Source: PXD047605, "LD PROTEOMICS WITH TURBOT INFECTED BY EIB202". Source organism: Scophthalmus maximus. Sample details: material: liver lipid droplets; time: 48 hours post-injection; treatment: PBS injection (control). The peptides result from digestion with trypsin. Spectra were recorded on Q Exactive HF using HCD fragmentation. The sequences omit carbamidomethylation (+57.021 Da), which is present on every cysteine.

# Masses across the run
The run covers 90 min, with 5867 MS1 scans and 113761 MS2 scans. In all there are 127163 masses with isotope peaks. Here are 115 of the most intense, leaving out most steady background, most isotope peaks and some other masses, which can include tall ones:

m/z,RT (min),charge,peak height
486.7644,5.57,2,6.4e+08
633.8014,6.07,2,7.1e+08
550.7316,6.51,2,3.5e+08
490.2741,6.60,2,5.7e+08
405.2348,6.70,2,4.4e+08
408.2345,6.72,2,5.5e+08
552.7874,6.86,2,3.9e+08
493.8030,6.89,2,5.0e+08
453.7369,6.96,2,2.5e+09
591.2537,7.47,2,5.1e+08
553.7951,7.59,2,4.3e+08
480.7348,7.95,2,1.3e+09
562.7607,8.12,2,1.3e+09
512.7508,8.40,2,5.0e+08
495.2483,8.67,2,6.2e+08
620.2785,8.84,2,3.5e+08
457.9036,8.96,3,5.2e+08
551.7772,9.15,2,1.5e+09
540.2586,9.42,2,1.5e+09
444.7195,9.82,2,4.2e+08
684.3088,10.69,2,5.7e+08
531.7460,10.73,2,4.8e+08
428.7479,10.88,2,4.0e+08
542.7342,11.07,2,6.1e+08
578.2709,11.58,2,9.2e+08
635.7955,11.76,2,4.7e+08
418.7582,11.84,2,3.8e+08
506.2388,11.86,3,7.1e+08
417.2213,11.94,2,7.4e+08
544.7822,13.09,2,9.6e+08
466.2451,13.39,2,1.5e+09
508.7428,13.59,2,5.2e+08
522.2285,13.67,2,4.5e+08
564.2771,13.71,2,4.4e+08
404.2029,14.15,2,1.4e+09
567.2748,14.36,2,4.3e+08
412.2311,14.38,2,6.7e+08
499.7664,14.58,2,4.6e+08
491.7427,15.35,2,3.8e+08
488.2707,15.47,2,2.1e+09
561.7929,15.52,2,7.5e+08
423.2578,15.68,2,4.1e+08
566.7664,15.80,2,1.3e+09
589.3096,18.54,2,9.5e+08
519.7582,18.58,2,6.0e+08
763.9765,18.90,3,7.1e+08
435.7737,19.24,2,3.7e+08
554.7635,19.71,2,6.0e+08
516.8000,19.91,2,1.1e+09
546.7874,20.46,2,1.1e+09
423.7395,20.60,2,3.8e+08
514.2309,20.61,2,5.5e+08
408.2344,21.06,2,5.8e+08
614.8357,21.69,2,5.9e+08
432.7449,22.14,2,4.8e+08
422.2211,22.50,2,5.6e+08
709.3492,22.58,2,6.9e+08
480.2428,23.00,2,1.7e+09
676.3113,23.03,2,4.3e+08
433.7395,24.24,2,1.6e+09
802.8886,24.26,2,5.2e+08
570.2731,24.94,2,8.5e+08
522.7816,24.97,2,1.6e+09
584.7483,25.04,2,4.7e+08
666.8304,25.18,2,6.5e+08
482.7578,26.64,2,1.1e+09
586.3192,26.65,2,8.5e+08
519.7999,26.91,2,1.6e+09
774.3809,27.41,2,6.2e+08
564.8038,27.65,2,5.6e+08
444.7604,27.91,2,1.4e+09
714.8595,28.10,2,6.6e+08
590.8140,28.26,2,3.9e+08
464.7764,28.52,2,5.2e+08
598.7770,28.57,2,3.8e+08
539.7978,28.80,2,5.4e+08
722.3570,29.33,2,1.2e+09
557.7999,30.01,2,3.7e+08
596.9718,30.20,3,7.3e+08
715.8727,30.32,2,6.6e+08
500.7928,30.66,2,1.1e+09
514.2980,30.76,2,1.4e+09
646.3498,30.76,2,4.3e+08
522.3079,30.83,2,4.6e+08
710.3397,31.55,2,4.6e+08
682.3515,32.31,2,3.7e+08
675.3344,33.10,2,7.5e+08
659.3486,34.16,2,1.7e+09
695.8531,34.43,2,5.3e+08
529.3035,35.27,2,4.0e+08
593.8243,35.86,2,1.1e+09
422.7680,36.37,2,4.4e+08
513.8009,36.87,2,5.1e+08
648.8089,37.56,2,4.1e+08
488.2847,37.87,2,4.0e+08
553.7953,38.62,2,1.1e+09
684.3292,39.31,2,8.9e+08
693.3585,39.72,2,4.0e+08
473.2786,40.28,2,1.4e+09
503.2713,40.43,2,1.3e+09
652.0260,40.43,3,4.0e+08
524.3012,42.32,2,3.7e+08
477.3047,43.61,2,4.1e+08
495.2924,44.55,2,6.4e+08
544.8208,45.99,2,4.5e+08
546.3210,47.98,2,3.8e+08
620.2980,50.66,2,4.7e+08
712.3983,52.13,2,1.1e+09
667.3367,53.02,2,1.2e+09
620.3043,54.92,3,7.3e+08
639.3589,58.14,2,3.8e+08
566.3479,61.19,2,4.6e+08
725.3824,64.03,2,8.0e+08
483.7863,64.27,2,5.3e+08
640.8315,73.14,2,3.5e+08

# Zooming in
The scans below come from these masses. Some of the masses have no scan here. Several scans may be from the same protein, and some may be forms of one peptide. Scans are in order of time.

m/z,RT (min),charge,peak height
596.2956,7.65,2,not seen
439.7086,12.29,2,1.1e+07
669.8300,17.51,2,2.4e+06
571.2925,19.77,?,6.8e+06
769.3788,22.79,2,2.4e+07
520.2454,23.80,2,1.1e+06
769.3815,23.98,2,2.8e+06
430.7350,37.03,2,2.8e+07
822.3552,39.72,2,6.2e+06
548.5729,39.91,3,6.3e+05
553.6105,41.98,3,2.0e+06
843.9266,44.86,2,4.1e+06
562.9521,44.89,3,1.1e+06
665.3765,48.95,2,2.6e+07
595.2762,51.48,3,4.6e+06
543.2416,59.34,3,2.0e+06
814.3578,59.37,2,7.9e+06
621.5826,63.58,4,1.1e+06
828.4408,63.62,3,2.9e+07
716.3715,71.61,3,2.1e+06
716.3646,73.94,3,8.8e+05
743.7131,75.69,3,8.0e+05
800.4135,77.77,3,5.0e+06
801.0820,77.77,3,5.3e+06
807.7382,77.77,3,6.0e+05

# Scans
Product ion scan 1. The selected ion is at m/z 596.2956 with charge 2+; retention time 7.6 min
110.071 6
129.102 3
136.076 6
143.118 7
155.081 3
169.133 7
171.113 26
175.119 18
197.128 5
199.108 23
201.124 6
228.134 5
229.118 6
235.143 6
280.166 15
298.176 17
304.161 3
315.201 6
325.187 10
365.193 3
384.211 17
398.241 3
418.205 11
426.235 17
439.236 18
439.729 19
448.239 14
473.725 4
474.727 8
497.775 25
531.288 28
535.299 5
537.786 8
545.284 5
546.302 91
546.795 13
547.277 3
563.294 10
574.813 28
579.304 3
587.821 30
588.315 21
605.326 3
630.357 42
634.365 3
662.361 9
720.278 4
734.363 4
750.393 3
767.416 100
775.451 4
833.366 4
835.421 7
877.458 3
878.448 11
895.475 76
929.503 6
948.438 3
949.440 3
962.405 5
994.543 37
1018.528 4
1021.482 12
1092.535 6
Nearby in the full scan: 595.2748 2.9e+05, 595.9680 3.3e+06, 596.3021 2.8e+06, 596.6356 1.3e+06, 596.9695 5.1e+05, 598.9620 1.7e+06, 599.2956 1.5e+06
Annotated peaks: 175.119 = y1 +R, 605.326 = y5, 734.363 = y6 +E, 835.421 = y7 +T, 1021.482 = y9 +GE, 171.113 = b2 +VA, 228.134 = b3 +G, 473.725 = y8-18^2, 143.118 = a2
Best match: VAGETETEISR 90%

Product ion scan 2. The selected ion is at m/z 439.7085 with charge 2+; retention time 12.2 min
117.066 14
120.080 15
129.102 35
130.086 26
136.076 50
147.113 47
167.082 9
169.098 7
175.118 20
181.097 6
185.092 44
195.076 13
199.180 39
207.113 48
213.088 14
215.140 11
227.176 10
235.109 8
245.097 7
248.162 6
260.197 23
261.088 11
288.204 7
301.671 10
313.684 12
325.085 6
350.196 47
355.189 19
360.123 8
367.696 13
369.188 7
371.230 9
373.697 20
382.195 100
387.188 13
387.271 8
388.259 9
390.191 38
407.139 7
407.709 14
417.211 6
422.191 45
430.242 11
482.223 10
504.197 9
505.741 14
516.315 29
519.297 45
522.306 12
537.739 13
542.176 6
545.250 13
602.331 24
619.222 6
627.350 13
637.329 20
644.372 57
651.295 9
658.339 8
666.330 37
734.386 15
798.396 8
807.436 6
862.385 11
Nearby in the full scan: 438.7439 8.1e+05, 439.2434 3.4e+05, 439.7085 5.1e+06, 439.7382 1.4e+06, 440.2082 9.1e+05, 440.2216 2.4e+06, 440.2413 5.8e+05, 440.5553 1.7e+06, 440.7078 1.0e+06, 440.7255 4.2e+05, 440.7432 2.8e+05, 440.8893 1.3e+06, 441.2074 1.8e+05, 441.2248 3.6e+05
Annotated peaks: 147.113 = y1 +K, 260.197 = y2 +L, 388.259 = y3 +Q, 519.297 = y4 +M, 666.330 = y5 +M[Oxidation], 382.195 = y6^2 +P, 213.088 = b2 +DP, 360.123 = b3 +M[Oxidation], 619.222 = b5 +MQ, 129.102 = y1-18, 130.086 = y1-17, 371.230 = y3-17, 602.331 = y5-64, 350.196 = y6-64^2, 195.076 = b2-18, 185.092 = a2, 407.709 = p-64^2, 407.139 = internal M[Oxidation]MQ, 504.197 = internal PM[Oxidation]MQ
Best match: DPM[Oxidation]MQLK 99%

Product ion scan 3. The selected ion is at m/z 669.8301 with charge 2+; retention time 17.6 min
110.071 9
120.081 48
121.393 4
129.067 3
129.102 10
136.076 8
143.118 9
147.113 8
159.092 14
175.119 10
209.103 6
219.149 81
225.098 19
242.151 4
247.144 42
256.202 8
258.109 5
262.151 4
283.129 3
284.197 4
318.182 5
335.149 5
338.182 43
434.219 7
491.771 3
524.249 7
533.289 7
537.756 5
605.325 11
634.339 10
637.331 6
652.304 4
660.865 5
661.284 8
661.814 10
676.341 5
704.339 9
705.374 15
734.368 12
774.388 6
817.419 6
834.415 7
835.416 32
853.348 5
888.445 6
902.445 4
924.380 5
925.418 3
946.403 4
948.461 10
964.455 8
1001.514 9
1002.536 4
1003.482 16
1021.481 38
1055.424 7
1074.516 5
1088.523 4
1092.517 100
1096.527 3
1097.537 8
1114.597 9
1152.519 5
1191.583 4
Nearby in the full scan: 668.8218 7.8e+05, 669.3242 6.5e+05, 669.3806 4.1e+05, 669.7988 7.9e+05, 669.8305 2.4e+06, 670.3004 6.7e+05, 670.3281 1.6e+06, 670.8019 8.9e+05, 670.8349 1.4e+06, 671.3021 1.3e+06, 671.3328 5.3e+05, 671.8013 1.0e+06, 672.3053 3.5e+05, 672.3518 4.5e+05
Compared with scan 1, this peptide measures about 147.07 Da heavier. The peaks in common include that scan's y1, y5, y6, y7 and y9. Shifted by that mass: that scan's b2 to 318.182 (b3 here).
Annotated peaks: 175.119 = y1 +R, 262.151 = y2 +S, 605.325 = y5 +TEI, 734.368 = y6 +E, 835.416 = y7 +T, 964.455 = y8 +E, 1021.481 = y9 +G, 1092.517 = y10 +A, 1191.583 = y11 +V, 247.144 = b2 +FV, 318.182 = b3 +A, 1074.516 = y10-18, 537.756 = y10-18^2, 219.149 = a2, 129.067 = internal AG, 258.109 = internal AGE, 120.081 = imm. F
Best match: FVAGETETEISR 99%

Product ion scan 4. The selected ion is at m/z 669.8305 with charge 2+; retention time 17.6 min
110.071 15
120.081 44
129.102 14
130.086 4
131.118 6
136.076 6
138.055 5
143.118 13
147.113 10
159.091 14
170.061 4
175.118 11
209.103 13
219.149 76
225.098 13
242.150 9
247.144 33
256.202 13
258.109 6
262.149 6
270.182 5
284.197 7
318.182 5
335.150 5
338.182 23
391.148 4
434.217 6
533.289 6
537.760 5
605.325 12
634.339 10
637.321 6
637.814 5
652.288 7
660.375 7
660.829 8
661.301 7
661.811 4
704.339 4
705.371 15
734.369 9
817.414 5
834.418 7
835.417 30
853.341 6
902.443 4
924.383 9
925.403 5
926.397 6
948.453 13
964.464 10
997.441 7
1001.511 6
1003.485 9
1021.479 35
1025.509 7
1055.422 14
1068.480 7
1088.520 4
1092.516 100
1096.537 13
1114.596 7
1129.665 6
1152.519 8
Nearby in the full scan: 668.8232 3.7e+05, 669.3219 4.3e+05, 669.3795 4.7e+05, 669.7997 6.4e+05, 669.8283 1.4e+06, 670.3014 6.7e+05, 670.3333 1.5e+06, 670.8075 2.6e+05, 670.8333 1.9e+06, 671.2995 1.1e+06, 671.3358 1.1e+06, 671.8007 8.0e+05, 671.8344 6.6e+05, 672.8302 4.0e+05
The same precursor as scan 3 and at about the same time. Recurring here: that scan's y1, y2, y5, y6, y7, y8, y9 and y10.
Annotated peaks: 175.118 = y1 +R, 262.149 = y2 +S, 605.325 = y5 +TEI, 734.369 = y6 +E, 835.417 = y7 +T, 964.464 = y8 +E, 1021.479 = y9 +G, 1092.516 = y10 +A, 247.144 = b2 +FV, 318.182 = b3 +A, 537.760 = y10-18^2, 219.149 = a2, 660.829 = p-18^2, 258.109 = internal AGE, 120.081 = imm. F
Best match: FVAGETETEISR 99%

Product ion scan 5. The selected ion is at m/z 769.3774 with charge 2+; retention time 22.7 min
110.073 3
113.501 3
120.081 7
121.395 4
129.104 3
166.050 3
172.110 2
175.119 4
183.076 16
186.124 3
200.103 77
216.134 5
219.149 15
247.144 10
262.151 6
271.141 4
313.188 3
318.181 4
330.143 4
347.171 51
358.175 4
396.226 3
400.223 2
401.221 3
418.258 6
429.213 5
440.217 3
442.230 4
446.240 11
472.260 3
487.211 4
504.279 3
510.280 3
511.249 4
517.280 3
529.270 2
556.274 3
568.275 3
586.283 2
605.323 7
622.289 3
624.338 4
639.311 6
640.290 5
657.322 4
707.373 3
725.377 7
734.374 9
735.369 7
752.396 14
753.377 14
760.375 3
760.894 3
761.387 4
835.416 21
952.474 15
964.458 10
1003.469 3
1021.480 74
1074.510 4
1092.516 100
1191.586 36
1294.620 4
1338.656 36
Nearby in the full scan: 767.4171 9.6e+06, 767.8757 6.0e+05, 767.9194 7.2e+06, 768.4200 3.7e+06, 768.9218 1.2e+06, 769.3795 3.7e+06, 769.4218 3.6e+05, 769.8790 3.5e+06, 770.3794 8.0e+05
Compared with scan 4, this peptide measures about 199.09 Da heavier. The peaks in common include that scan's y1, y2, y5, y6, y7, y8, y9 and y10. Shifted by that mass: scan 4's b2 to 446.240 (b4 here), b3 to 517.280 (b5 here).
Annotated peaks: 175.119 = y1 +R, 262.151 = y2 +S, 504.279 = y4 +EI, 605.323 = y5 +T, 734.374 = y6 +E, 835.416 = y7 +T, 964.458 = y8 +E, 1021.480 = y9 +G, 511.249 = y9^2, 1092.516 = y10 +A, 1191.586 = y11 +V, 1338.656 = y12 +F, 200.103 = b2 +AQ, 347.171 = b3 +F, 446.240 = b4 +V, 517.280 = b5 +A, 1003.469 = y9-18, 1074.510 = y10-18, 183.076 = b2-17, 330.143 = b3-17, 429.213 = b4-17, 172.110 = a2, 760.375 = p-18^2, 219.149 = internal FV-28, 247.144 = internal FV, 318.181 = internal FVA, 120.081 = imm. F
Best match: AQFVAGETETEISR 99%

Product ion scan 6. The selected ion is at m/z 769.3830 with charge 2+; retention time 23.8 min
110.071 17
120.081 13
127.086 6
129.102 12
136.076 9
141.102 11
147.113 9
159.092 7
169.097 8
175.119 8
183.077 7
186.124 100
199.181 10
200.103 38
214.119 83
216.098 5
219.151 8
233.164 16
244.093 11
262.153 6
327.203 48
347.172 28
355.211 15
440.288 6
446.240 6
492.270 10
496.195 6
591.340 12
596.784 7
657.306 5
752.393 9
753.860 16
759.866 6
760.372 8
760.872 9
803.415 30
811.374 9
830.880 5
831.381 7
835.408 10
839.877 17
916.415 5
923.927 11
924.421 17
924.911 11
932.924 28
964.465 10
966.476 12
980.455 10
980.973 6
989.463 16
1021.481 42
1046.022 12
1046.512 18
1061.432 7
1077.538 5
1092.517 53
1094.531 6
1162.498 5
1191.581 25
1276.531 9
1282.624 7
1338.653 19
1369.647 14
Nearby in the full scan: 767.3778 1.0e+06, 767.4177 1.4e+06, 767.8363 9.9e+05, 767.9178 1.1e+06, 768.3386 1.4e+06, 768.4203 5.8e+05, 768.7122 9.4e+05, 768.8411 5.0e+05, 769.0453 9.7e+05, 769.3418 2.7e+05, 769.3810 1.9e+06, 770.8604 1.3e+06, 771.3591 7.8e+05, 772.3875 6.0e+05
Same precursor as scan 5. The peaks in common include that scan's b4, y1, y2, y8, y9, y10, y11 and y12.
Annotated peaks: 175.119 = y1 +R, 262.153 = y2 +S, 964.465 = y8, 1021.481 = y9 +G, 1092.517 = y10 +A, 1191.581 = y11 +V, 1338.653 = y12 +F, 200.103 = b2 +AQ, 347.172 = b3 +F, 446.240 = b4 +V, 183.077 = b2-17, 916.415 = b9-17, 760.372 = p-18^2, 760.872 = p-17^2, 120.081 = imm. F
Best match: AQFVAGETETEISR 99%

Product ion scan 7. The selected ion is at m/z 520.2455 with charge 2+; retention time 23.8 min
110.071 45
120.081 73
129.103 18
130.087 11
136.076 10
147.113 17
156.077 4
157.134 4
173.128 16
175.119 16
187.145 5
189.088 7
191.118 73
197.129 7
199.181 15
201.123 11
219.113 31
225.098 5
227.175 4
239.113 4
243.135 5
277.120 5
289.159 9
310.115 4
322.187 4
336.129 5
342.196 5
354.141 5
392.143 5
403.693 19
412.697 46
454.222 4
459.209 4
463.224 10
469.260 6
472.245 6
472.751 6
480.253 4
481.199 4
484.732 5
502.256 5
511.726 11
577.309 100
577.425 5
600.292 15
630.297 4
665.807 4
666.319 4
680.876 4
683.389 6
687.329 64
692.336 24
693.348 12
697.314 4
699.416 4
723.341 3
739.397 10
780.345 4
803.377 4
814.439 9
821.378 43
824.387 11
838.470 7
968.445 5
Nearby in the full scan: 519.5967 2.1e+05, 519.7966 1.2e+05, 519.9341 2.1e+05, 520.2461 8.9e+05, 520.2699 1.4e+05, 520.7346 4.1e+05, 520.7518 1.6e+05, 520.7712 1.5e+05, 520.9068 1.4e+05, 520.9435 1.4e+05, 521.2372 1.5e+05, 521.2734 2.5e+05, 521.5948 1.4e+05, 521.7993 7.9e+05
Annotated peaks: 175.119 = y1 +R, 322.187 = y2 +F, 480.253 = y4 +SA, 577.309 = y5 +P, 289.159 = y5^2, 692.336 = y6 +D, 821.378 = y7 +E, 968.445 = y8 +F, 484.732 = y8^2, 219.113 = b2 +AF, 191.118 = a2, 277.120 = internal FE, 392.143 = internal FED, 120.081 = imm. F
Best match: AFEDPSAFR 99%

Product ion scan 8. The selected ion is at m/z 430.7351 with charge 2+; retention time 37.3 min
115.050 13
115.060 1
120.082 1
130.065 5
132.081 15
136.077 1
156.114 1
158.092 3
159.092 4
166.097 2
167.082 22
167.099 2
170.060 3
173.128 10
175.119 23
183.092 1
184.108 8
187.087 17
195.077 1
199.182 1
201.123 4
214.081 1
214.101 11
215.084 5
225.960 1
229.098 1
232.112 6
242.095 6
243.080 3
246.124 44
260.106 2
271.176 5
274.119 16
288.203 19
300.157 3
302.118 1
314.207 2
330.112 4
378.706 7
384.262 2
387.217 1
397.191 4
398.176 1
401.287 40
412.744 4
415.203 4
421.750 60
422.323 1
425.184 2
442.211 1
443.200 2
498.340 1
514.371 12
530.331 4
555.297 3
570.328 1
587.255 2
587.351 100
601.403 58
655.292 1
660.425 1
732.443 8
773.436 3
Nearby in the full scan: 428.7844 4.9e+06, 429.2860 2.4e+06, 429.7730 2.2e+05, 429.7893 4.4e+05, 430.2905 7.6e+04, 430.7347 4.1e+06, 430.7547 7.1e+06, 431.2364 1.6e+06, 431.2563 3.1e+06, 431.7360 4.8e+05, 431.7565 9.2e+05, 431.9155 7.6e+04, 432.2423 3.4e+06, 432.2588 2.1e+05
Annotated peaks: 175.119 = y1 +R, 288.203 = y2 +L, 401.287 = y3 +L, 530.331 = y4 +E, 587.351 = y5 +G, 773.436 = y6 +W, 387.217 = y6^2, 274.119 = b2 +SW, 158.092 = y1-17, 271.176 = y2-17, 384.262 = y3-17, 570.328 = y5-17, 378.706 = y6-17^2, 246.124 = a2, 300.157 = internal GEL, 159.092 = imm. W
Best match: SWGELLR 99%

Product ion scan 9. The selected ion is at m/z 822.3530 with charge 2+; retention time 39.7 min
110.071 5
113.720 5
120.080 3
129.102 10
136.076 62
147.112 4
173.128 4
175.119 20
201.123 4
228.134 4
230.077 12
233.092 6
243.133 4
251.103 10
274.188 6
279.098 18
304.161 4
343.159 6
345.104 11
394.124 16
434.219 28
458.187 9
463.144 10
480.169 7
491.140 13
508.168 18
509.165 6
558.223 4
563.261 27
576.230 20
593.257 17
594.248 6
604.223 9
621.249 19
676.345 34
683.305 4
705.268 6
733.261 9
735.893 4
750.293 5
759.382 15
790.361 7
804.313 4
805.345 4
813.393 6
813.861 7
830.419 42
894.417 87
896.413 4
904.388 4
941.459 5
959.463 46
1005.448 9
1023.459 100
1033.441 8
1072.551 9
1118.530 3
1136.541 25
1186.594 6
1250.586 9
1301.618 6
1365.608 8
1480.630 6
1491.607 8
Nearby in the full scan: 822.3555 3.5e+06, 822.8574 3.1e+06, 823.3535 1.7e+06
Annotated peaks: 175.119 = y1 +R, 274.188 = y2 +V, 434.219 = y3 +C, 563.261 = y4 +E, 676.345 = y5 +L, 894.417 = y7 +AM[Oxidation], 1023.459 = y8 +E, 1136.541 = y9 +L, 1250.586 = y10 +N, 1365.608 = y11 +D, 683.305 = y11^2, 1480.630 = y12 +D, 279.098 = b2 +YD, 394.124 = b3 +D, 508.168 = b4 +N, 621.249 = b5 +L, 750.293 = b6 +E, 759.382 = y6-64, 830.419 = y7-64, 959.463 = y8-64, 1005.448 = y8-18, 1072.551 = y9-64, 1118.530 = y9-18, 1186.594 = y10-64, 1301.618 = y11-64, 491.140 = b4-17, 604.223 = b5-17, 733.261 = b6-17, 804.313 = b7-17, 251.103 = a2, 480.169 = a4, 593.257 = a5, 790.361 = p-64^2, 228.134 = internal NL, 230.077 = internal DN, 243.133 = internal LE, 343.159 = internal DNL, 345.104 = internal DDN, 458.187 = internal DDNL, 136.076 = imm. Y
Best match: YDDNLEAM[Oxidation]LECVR 99%

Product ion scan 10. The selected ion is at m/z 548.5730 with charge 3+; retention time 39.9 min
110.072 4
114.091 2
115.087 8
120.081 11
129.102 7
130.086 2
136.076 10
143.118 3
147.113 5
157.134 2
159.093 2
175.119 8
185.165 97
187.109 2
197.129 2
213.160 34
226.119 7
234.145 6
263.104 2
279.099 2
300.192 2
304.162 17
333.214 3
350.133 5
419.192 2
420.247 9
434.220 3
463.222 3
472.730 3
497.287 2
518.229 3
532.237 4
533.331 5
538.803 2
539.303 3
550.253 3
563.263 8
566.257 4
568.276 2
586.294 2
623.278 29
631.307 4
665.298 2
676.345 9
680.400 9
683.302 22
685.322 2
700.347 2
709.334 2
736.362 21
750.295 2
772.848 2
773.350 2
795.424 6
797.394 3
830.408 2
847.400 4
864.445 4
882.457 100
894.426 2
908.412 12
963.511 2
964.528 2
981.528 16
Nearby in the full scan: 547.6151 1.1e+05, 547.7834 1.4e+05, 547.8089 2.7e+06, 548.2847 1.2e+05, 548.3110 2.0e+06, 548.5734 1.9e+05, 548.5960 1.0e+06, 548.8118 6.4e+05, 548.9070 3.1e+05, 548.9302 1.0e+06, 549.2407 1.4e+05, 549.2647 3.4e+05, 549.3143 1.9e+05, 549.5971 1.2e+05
The same neutral mass as scan 9, in a different charge state and at about the same time. Shared peaks include scan 9's b2, b6, y1, y3, y4, y5, y7 and y11^2.
Annotated peaks: 175.119 = y1 +R, 434.220 = y3 +CV, 563.263 = y4 +E, 676.345 = y5 +L, 894.426 = y7 +AM[Oxidation], 683.302 = y11^2, 279.099 = b2 +YD, 750.295 = b6, 136.076 = imm. Y
Best match: YDDNLEAM[Oxidation]LECVR 90%
Probably co-isolated: KYEFDPQLGFDER [z=3] - 304.162 = y2, 419.192 = y3, 566.257 = y4, 568.276 = b4, 623.278 = y5, 736.362 = y6, 908.412 = b7

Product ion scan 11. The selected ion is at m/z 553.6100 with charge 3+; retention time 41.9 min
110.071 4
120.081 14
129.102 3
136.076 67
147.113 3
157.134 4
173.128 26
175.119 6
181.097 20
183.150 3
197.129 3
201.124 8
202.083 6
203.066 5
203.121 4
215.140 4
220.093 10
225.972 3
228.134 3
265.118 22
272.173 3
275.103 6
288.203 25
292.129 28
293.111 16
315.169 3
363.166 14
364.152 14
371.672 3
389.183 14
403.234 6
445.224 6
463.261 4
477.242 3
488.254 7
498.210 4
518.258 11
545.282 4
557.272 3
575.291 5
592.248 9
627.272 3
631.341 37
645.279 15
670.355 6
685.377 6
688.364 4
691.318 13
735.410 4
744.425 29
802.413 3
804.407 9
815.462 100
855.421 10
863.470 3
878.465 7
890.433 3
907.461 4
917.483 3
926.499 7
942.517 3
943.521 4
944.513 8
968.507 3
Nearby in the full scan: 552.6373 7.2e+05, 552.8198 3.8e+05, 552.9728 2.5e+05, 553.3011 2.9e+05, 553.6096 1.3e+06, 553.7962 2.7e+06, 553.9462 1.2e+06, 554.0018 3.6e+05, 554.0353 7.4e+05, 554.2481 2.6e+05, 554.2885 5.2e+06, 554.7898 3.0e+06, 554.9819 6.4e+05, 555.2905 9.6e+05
Annotated peaks: 147.113 = y1 +K, 592.248 = y5, 691.318 = y6 +V, 804.407 = y7 +L, 917.483 = y8 +L, 498.210 = b4, 645.279 = b5 +F, 371.672 = b6^2 +P, 855.421 = b7 +L, 968.507 = b8 +L, 129.102 = y1-18, 627.272 = b5-18, 110.071 = imm. H, 120.081 = imm. F
Best match: HLCSFPLLVNNCGK 90%

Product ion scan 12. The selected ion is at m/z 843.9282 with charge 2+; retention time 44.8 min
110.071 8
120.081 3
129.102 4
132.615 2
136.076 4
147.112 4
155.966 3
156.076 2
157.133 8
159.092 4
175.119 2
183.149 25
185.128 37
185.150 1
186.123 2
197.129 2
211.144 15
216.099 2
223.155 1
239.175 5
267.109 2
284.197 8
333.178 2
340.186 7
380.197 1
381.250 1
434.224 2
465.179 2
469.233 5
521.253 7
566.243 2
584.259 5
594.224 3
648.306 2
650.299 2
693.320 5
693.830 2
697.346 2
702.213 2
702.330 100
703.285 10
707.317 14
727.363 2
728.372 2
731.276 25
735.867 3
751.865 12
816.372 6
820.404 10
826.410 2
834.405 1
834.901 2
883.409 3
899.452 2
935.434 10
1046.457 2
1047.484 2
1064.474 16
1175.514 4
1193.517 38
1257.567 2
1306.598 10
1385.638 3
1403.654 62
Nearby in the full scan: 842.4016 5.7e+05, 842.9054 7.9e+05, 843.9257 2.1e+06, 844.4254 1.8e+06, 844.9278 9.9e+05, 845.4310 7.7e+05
Annotated peaks: 147.112 = y1 +K, 333.178 = y3 +GE, 434.224 = y4 +T, 521.253 = y5 +S, 650.299 = y6 +E, 707.317 = y7 +G, 820.404 = y8 +L, 935.434 = y9 +D, 1064.474 = y10 +E, 1193.517 = y11 +E, 1306.598 = y12 +I, 1403.654 = y13 +P, 702.330 = y13^2, 751.865 = y14^2 +V, 185.128 = b2 +LA, 284.197 = b3 +V, 381.250 = b4 +P, 129.102 = y1-18, 1046.457 = y10-18, 1175.514 = y11-18, 1385.638 = y13-18, 693.320 = y13-18^2, 157.133 = a2, 183.149 = internal PI-28, 197.129 = internal VP, 211.144 = internal PI, 340.186 = internal PIE, 469.233 = internal PIEE, 584.259 = internal PIEED
Best match: LAVPIEEDLGESTGEK 99%

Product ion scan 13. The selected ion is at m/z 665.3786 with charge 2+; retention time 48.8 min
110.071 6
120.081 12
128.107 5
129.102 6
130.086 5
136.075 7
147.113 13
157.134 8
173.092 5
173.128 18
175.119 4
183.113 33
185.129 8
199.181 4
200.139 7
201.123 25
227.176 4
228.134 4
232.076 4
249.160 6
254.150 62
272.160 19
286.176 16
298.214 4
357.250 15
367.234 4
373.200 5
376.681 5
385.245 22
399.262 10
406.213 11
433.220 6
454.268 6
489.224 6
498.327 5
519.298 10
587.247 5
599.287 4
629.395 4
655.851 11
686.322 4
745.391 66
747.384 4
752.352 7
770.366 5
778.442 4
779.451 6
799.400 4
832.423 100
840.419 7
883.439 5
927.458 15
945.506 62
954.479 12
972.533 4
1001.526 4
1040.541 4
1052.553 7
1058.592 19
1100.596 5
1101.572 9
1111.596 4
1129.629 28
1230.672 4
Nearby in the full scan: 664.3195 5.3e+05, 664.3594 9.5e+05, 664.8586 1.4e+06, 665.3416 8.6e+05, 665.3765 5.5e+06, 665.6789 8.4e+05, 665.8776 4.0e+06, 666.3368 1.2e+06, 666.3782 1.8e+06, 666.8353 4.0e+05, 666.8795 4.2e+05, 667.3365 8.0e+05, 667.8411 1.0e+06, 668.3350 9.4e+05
Annotated peaks: 147.113 = y1 +K, 406.213 = y3 +CV, 519.298 = y4 +L, 745.391 = y6 +PE, 373.200 = y6^2, 832.423 = y7 +S, 945.506 = y8 +L, 1058.592 = y9 +L, 1129.629 = y10 +A, 1230.672 = y11 +T, 201.123 = b2 +VT, 272.160 = b3 +A, 385.245 = b4 +L, 498.327 = b5 +L, 129.102 = y1-18, 130.086 = y1-17, 183.113 = b2-18, 254.150 = b3-18, 367.234 = b4-18, 173.128 = a2, 357.250 = a4, 157.134 = internal AL-28, 173.092 = internal TA, 185.129 = internal AL, 199.181 = internal LL-28, 227.176 = internal LL, 286.176 = internal TAL, 298.214 = internal ALL, 399.262 = internal TALL, 599.287 = internal PELCV
Best match: VTALLSPELCVK 99%
Probably co-isolated: HGFFPPSLALSGAEAVEHK [z=3] - 489.224 = b4, 770.366 = b7, 840.419 = y8, 927.458 = y9, 954.479 = b9, 1040.541 = y10

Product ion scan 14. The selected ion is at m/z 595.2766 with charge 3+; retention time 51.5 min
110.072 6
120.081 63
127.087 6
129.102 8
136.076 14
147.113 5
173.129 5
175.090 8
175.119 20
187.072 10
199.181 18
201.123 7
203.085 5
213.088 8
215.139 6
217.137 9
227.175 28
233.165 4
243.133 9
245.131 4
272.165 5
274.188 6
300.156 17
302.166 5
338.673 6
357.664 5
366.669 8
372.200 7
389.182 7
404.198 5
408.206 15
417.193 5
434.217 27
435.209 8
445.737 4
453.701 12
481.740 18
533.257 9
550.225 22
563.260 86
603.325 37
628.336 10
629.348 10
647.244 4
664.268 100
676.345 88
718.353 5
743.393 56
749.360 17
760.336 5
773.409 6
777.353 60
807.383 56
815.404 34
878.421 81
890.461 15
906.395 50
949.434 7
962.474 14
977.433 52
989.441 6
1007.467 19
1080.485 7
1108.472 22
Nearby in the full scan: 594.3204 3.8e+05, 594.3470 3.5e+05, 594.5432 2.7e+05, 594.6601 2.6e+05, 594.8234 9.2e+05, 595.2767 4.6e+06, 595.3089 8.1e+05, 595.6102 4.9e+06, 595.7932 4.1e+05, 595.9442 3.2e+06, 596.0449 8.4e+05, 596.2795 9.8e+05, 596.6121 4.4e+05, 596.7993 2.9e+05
Relative to scan 10, the neutral mass is about 140.11 Da heavier. Recurring here: that scan's y1, y3, y4 and y5.
Annotated peaks: 175.119 = y1 +R, 274.188 = y2 +V, 434.217 = y3 +C, 563.260 = y4 +E, 676.345 = y5 +L, 338.673 = y5^2, 807.383 = y6 +M, 404.198 = y6^2, 878.421 = y7 +A, 1007.467 = y8 +E, 550.225 = b4, 664.268 = b5 +N, 777.353 = b6 +L, 389.182 = b6^2, 906.395 = b7 +E, 453.701 = b7^2, 977.433 = b8 +A, 1108.472 = b9 +M, 647.244 = b5-17, 749.360 = a6, 949.434 = a8, 175.090 = internal AM-28, 203.085 = internal AM, 215.139 = internal LE-28, 217.137 = internal ML-28, 243.133 = internal LE, 245.131 = internal ML, 136.076 = imm. Y
Best match: RYDDNLEAMLECVR 99%

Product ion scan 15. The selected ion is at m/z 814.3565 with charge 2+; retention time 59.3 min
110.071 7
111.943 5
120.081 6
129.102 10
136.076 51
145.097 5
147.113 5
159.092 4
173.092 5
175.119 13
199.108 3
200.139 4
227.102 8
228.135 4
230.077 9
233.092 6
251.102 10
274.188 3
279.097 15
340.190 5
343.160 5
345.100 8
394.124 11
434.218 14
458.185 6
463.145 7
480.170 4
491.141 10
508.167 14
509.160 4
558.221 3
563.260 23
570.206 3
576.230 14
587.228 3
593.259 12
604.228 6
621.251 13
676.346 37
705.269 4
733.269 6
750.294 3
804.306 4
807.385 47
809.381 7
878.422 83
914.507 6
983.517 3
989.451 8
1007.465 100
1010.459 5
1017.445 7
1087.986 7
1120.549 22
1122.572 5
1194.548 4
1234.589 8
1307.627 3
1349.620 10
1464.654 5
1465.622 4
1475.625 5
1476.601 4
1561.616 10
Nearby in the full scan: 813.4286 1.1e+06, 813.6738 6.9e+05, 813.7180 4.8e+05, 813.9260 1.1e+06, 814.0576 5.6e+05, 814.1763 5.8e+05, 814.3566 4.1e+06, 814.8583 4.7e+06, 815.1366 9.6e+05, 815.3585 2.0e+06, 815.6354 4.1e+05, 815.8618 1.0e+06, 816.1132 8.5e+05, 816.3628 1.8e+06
Against scan 9, this peptide measures about 15.99 Da lighter. The peaks in common include scan 9's b4, b5, b6, y1, y2, y3, y4 and y5. Shifted by that mass: that scan's y7 to 878.422, y8 to 1007.465, y9 to 1120.549, y10 to 1234.589, y11 to 1349.620.
Annotated peaks: 175.119 = y1 +R, 274.188 = y2 +V, 434.218 = y3 +C, 563.260 = y4 +E, 676.346 = y5 +L, 807.385 = y6 +M, 878.422 = y7 +A, 1007.465 = y8 +E, 1120.549 = y9 +L, 1234.589 = y10 +N, 1349.620 = y11 +D, 1464.654 = y12 +D, 279.097 = b2 +YD, 394.124 = b3 +D, 508.167 = b4 +N, 621.251 = b5 +L, 750.294 = b6 +E, 989.451 = y8-18, 491.141 = b4-17, 604.228 = b5-17, 733.269 = b6-17, 804.306 = b7-17, 251.102 = a2, 480.170 = a4, 593.259 = a5, 200.139 = internal NL-28, 228.135 = internal NL, 230.077 = internal DN, 343.160 = internal DNL, 458.185 = internal DDNL, 136.076 = imm. Y
Best match: YDDNLEAMLECVR 99%

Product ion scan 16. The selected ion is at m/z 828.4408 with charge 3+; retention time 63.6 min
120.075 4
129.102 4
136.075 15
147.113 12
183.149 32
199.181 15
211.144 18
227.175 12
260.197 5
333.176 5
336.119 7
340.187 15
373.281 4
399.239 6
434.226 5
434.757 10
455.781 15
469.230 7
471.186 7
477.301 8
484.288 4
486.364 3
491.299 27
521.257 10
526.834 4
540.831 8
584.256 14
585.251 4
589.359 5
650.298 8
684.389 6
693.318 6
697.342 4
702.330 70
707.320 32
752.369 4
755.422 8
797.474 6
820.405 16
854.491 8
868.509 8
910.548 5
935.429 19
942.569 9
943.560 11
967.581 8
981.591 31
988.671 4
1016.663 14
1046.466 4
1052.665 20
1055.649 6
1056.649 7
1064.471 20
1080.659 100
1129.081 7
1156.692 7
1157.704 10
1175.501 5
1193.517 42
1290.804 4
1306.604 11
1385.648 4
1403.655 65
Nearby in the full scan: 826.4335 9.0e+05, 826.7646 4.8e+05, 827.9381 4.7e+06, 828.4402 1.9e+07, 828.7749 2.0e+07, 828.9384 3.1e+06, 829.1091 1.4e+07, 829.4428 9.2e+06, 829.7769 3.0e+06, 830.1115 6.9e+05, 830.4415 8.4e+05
Relative to scan 12, the neutral mass is about 796.46 Da heavier. The peaks in common include that scan's y7, y8, y9, y10, y11, y12, y13 and y13^2. Shifted by that mass: scan 12's b2 to 981.591 (b9 here), b3 to 1080.659 (b10 here).
Annotated peaks: 147.113 = y1 +K, 333.176 = y3 +GE, 434.226 = y4 +T, 521.257 = y5 +S, 650.298 = y6 +E, 707.320 = y7 +G, 820.405 = y8 +L, 935.429 = y9 +D, 1064.471 = y10 +E, 1193.517 = y11 +E, 1306.604 = y12 +I, 1403.655 = y13 +P, 702.330 = y13^2, 1129.081 = y21^2, 227.175 = b2 +LL, 797.474 = b7, 399.239 = b7^2, 910.548 = b8 +L, 455.781 = b8^2, 981.591 = b9 +A, 491.299 = b9^2, 1080.659 = b10 +V, 540.831 = b10^2, 589.359 = b11^2 +P, 1290.804 = b12 +I, 129.102 = y1-18, 1046.466 = y10-18, 1175.501 = y11-18, 1385.648 = y13-18, 693.318 = y13-18^2, 1016.663 = b10-64, 199.181 = a2, 1052.665 = a10, 183.149 = internal PI-28, 211.144 = internal PI, 340.187 = internal PIE, 469.230 = internal PIEE, 584.256 = internal PIEED, 697.342 = internal PIEEDL
Best match: LLGLRPM[Oxidation]LAVPIEEDLGESTGEK 99%

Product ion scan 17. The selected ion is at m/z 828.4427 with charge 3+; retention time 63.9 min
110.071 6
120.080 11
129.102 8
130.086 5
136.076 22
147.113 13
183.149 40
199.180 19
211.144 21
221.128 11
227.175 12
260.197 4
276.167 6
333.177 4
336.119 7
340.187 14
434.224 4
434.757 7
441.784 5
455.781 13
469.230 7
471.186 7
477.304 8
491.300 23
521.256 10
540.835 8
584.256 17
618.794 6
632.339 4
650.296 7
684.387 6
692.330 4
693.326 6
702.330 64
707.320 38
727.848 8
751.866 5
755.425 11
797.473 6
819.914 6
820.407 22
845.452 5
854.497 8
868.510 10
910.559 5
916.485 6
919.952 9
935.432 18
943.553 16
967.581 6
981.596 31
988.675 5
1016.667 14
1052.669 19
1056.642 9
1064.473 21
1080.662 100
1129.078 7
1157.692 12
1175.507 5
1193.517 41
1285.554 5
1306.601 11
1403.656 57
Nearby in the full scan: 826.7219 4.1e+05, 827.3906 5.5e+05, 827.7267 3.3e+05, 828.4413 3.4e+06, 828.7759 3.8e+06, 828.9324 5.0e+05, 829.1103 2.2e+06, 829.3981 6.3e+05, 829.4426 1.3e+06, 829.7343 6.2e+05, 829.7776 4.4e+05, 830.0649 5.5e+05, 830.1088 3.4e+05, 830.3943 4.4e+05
Same precursor as scan 16 and at about the same time. The peaks in common include that scan's y8, y9, y10, y11, y12, y13, y13^2 and y21^2.
Annotated peaks: 147.113 = y1 +K, 333.177 = y3 +GE, 434.224 = y4 +T, 521.256 = y5 +S, 650.296 = y6 +E, 707.320 = y7 +G, 820.407 = y8 +L, 935.432 = y9 +D, 1064.473 = y10 +E, 1193.517 = y11 +E, 1306.601 = y12 +I, 1403.656 = y13 +P, 702.330 = y13^2, 751.866 = y14^2 +V, 1129.078 = y21^2, 227.175 = b2 +LL, 797.473 = b7, 910.559 = b8 +L, 455.781 = b8^2, 981.596 = b9 +A, 491.300 = b9^2, 1080.662 = b10 +V, 540.835 = b10^2, 129.102 = y1-18, 130.086 = y1-17, 1175.507 = y11-18, 693.326 = y13-18^2, 1016.667 = b10-64, 199.180 = a2, 1052.669 = a10, 183.149 = internal PI-28, 211.144 = internal PI, 340.187 = internal PIE, 469.230 = internal PIEE, 584.256 = internal PIEED
Best match: LLGLRPM[Oxidation]LAVPIEEDLGESTGEK 99%

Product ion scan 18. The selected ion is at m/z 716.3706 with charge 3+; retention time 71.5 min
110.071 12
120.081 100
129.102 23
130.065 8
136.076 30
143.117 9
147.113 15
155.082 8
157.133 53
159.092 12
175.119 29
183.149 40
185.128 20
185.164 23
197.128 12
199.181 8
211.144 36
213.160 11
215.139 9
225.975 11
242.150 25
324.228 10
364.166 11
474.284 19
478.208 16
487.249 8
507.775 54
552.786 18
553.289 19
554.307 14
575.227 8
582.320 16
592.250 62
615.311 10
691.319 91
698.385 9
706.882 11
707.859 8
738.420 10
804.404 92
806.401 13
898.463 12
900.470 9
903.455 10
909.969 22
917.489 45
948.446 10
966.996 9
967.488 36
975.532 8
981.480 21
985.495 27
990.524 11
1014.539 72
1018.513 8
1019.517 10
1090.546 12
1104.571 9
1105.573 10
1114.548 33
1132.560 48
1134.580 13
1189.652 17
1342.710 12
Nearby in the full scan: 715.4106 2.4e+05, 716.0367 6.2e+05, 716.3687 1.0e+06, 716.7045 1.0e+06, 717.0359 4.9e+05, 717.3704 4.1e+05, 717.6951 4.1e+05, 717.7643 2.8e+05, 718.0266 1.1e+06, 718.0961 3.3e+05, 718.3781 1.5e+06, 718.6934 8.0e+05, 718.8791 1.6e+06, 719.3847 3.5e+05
Annotated peaks: 147.113 = y1 +K, 364.166 = y3 +CG, 478.208 = y4 +N, 592.250 = y5 +N, 691.319 = y6 +V, 804.404 = y7 +L, 917.489 = y8 +L, 1014.539 = y9 +P, 507.775 = y9^2, 903.455 = y15^2, 185.128 = b2 +AL, 242.150 = b3 +G, 898.463 = b8, 985.495 = b9 +S, 1132.560 = b10 +F, 615.311 = b11^2 +P, 1342.710 = b12 +L, 129.102 = y1-18, 575.227 = y5-17, 900.470 = y8-17, 967.488 = b9-18, 1114.548 = b10-18, 157.133 = a2, 1104.571 = a10, 183.149 = internal PL-28, 185.164 = internal LV-28, 211.144 = internal PL, 213.160 = internal LV, 324.228 = internal PLL, 110.071 = imm. H, 120.081 = imm. F, 1105.573 = a10 13C
Best match: ALGVFHLCSFPLLVNNCGK as its M+1 isotope 99%

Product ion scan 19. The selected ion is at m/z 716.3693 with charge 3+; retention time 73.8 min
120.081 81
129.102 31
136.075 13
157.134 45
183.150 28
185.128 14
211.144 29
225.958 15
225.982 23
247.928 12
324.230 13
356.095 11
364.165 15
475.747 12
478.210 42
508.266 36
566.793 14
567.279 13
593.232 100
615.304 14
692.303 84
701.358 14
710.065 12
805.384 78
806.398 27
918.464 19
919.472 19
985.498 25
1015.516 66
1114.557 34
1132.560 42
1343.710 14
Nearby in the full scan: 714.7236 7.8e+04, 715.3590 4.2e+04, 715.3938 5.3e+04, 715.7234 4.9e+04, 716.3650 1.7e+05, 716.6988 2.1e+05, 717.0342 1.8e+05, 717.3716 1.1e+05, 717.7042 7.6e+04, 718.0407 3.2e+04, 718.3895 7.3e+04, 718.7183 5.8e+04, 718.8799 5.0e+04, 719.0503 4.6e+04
Annotated peaks: 364.165 = y3 +CGK, 478.210 = y4 +N, 593.232 = y5 +N[Deamidated], 692.303 = y6 +V, 805.384 = y7 +L, 918.464 = y8 +L, 1015.516 = y9 +P, 508.266 = y9^2, 185.128 = b2 +AL, 985.498 = b9, 1132.560 = b10 +F, 566.793 = b10^2, 615.304 = b11^2 +P, 129.102 = y1-18, 1114.557 = b10-18, 157.134 = a2, 183.150 = internal PL-28, 211.144 = internal PL, 324.230 = internal PLL, 120.081 = imm. F, 919.472 = y8 13C
Best match: ALGVFHLCSFPLLVN[Deamidated]NCGK 85% / ALGVFHLCSFPLLVNN[Deamidated]CGK 5%

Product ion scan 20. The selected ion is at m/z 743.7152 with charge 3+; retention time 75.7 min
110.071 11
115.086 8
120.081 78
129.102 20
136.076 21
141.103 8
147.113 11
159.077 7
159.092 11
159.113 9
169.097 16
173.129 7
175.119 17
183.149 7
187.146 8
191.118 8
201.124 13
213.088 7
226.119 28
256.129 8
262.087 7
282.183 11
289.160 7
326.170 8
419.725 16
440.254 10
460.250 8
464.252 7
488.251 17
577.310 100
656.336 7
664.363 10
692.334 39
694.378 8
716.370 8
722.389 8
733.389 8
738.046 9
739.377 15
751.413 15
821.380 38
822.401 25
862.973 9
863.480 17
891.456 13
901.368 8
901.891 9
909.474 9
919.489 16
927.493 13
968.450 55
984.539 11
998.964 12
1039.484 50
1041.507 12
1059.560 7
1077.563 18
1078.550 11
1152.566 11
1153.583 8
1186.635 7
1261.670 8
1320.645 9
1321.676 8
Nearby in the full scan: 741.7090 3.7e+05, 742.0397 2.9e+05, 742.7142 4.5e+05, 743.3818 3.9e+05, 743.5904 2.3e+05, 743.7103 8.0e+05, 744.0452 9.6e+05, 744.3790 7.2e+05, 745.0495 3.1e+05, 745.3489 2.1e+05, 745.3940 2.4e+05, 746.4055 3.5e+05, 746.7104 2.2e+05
Compared with scan 7, this peptide measures about 1189.65 Da heavier. Shared peaks include scan 7's y1, y5, y5^2, y6, y7 and y8.
Annotated peaks: 175.119 = y1 +R, 577.310 = y5, 289.160 = y5^2, 692.334 = y6 +D, 821.380 = y7 +E, 968.450 = y8 +F, 1039.484 = y9 +A, 1152.566 = y10 +L, 1320.645 = y12 +PA, 159.077 = b2 +AS, 256.129 = b3 +P, 909.474 = b9, 1077.563 = b11 +PA, 1261.670 = b13 +LA, 891.456 = b9-18, 1059.560 = b11-18, 738.046 = p-17^3, 141.103 = internal PA-28, 169.097 = internal PA, 173.129 = internal LS-28, 201.124 = internal LS, 213.088 = internal PD, 226.119 = internal PQ, 282.183 = internal PAL, 326.170 = internal PDL, 664.363 = internal PQPDLL, 120.081 = imm. F
Best match: ASPQPDLLSPALAFEDPSAFR 99%

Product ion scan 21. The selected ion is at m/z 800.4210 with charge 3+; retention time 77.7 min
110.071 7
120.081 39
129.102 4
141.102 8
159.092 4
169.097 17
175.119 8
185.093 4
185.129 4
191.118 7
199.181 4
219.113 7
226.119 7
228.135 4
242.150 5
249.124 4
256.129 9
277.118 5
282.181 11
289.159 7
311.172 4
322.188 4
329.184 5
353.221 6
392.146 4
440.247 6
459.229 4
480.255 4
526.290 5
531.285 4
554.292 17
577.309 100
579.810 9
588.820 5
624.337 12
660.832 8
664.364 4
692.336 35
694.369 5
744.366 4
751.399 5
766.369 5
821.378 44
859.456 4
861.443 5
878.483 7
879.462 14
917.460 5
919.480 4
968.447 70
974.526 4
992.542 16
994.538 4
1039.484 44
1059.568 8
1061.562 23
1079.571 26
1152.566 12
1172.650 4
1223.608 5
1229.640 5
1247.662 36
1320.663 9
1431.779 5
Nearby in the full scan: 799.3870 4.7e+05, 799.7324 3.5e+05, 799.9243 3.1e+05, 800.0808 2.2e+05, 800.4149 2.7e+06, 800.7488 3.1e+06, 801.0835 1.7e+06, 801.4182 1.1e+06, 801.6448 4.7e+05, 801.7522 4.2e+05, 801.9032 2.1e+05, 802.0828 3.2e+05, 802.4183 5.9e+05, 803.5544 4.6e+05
Relative to scan 20, this peptide measures about 170.12 Da heavier. Shared peaks include that scan's y5, y5^2, y6, y7, y8, y9, y10 and y12. Shifted by that mass: that scan's b9 to 1079.571 (b11 here), b11 to 1247.662 (b13 here), b13 to 1431.779 (b15 here).
Annotated peaks: 175.119 = y1 +R, 322.188 = y2 +F, 480.255 = y4 +SA, 577.309 = y5 +P, 289.159 = y5^2, 692.336 = y6 +D, 821.378 = y7 +E, 968.447 = y8 +F, 1039.484 = y9 +A, 1152.566 = y10 +L, 1223.608 = y11 +A, 1320.663 = y12 +P, 660.832 = y12^2, 242.150 = b3 +LGA, 329.184 = b4 +S, 554.292 = b6 +PQ, 766.369 = b8 +PD, 879.462 = b9 +L, 992.542 = b10 +L, 1079.571 = b11 +S, 1247.662 = b13 +PA, 1431.779 = b15 +LA, 311.172 = b4-18, 861.443 = b9-18, 974.526 = b10-18, 1061.562 = b11-18, 1229.640 = b13-18, 141.102 = internal PA-28, 169.097 = internal PA, 185.093 = internal SP, 185.129 = internal AL, 191.118 = internal AF-28, 219.113 = internal AF, 226.119 = internal PQ, 249.124 = internal FE-28, 256.129 = internal ASP, 277.118 = internal FE, 282.181 = internal PAL, 353.221 = internal PALA, 392.146 = internal FED, 526.290 = internal PDLLS, 664.364 = internal PQPDLL, 120.081 = imm. F
Best match: LGASPQPDLLSPALAFEDPSAFR 90%

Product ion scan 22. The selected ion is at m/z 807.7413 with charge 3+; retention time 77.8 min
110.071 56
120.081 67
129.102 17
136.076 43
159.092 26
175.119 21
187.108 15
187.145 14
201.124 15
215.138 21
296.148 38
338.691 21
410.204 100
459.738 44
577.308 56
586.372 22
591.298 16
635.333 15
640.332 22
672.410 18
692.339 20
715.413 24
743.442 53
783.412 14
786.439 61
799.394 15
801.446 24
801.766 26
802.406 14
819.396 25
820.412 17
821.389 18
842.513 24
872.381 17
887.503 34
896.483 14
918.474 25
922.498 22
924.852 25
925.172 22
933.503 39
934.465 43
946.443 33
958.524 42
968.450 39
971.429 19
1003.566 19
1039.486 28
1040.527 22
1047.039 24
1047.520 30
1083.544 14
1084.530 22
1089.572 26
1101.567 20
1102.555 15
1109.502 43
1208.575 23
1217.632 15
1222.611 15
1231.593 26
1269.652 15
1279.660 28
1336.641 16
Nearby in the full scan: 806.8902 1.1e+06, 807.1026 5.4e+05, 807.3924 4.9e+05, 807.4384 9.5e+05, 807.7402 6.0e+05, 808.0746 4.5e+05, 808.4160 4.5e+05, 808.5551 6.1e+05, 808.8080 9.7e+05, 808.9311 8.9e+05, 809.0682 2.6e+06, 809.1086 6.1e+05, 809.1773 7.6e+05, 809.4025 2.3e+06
Annotated peaks: 175.119 = y1 +R, 577.308 = y5, 692.339 = y6 +D, 821.389 = y7 +E, 968.450 = y8 +F, 1039.486 = y9 +A, 934.465 = y17^2, 1101.567 = b11, 1269.652 = b13 +PA, 1083.544 = b11-18, 1084.530 = b11-17, 410.204 = internal SPQP, 120.081 = imm. F
Best match: LGASPQPDLLSPALAFEDPSAFR with a sodium ion in place of a proton (+21.982 Da); the site is not settled 40%

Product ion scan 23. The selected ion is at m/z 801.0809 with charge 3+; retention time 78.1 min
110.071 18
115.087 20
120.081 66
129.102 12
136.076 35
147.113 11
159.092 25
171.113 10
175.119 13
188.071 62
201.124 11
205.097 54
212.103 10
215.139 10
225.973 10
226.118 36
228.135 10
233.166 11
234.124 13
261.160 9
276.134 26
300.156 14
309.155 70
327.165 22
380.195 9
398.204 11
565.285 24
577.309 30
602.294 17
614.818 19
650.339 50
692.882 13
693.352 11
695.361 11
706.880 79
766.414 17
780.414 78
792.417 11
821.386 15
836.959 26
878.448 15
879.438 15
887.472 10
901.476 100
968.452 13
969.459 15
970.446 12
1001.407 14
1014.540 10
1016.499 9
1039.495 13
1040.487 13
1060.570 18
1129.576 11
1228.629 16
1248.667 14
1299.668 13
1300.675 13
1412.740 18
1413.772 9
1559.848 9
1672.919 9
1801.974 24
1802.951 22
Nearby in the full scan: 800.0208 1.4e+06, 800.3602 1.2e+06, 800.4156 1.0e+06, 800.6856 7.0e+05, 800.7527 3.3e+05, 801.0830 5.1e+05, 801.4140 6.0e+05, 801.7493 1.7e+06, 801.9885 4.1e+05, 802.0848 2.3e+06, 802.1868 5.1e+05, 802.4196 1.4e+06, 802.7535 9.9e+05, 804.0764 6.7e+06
Annotated peaks: 175.119 = y1 +R, 577.309 = y5, 821.386 = y7 +ED, 968.452 = y8 +F, 1039.495 = y9 +A, 171.113 = b2 +LG, 1413.772 = b15-18, 120.081 = imm. F, 969.459 = y8 13C
Best match: LGASPQPDLLSPALAFEDPSAFR as its M+2 isotope 80%

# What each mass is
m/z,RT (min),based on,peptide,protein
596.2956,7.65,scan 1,VAGETETEISR,prodh2
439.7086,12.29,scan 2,DPM[Oxidation]MQLK,prodh2
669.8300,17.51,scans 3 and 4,FVAGETETEISR,prodh2
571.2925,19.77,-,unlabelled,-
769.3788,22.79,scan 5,AQFVAGETETEISR,prodh2
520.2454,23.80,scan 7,AFEDPSAFR,prodh2
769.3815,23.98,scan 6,AQFVAGETETEISR,prodh2
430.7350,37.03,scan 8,SWGELLR,prodh2
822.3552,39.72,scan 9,YDDNLEAM[Oxidation]LECVR,prodh2
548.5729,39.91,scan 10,YDDNLEAM[Oxidation]LECVR,prodh2
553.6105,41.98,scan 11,HLCSFPLLVNNCGK,prodh2
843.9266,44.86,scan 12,LAVPIEEDLGESTGEK,prodh2
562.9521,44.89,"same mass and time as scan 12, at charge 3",LAVPIEEDLGESTGEK,prodh2
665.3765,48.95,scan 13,VTALLSPELCVK,prodh2
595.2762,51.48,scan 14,RYDDNLEAMLECVR,prodh2
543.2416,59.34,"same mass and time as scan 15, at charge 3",YDDNLEAMLECVR,prodh2
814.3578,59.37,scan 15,YDDNLEAMLECVR,prodh2
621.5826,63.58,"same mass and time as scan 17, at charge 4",LLGLRPM[Oxidation]LAVPIEEDLGESTGEK,prodh2
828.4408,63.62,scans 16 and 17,LLGLRPM[Oxidation]LAVPIEEDLGESTGEK,prodh2
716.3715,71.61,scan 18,ALGVFHLCSFPLLVNNCGK as its M+1 isotope,prodh2
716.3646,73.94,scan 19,ALGVFHLCSFPLLVN[Deamidated]NCGK (site uncertain),prodh2
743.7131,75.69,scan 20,ASPQPDLLSPALAFEDPSAFR,prodh2
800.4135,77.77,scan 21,LGASPQPDLLSPALAFEDPSAFR,prodh2
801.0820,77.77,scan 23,LGASPQPDLLSPALAFEDPSAFR as its M+2 isotope (uncertain),"prodh2, if the peptide is right"
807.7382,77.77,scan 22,LGASPQPDLLSPALAFEDPSAFR with a sodium ion in place of a proton (+21.982 Da); the site is not settled (only a guess),"prodh2, if the peptide is right"

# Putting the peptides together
- Scans 1, 2, 3, 4, 5, 6, 7, 8, 9, 10, 11, 12, 13, 14, 15, 16, 17, 18, 19, 20 and 21: 15 peptides of Proline dehydrogenase (prodh2, A0A8D3B252). These scans cover residues 26-48, 51-76, 100-113, 120-156 and 166-184 of its 461 residues. Scans 22 and 23 may belong here too.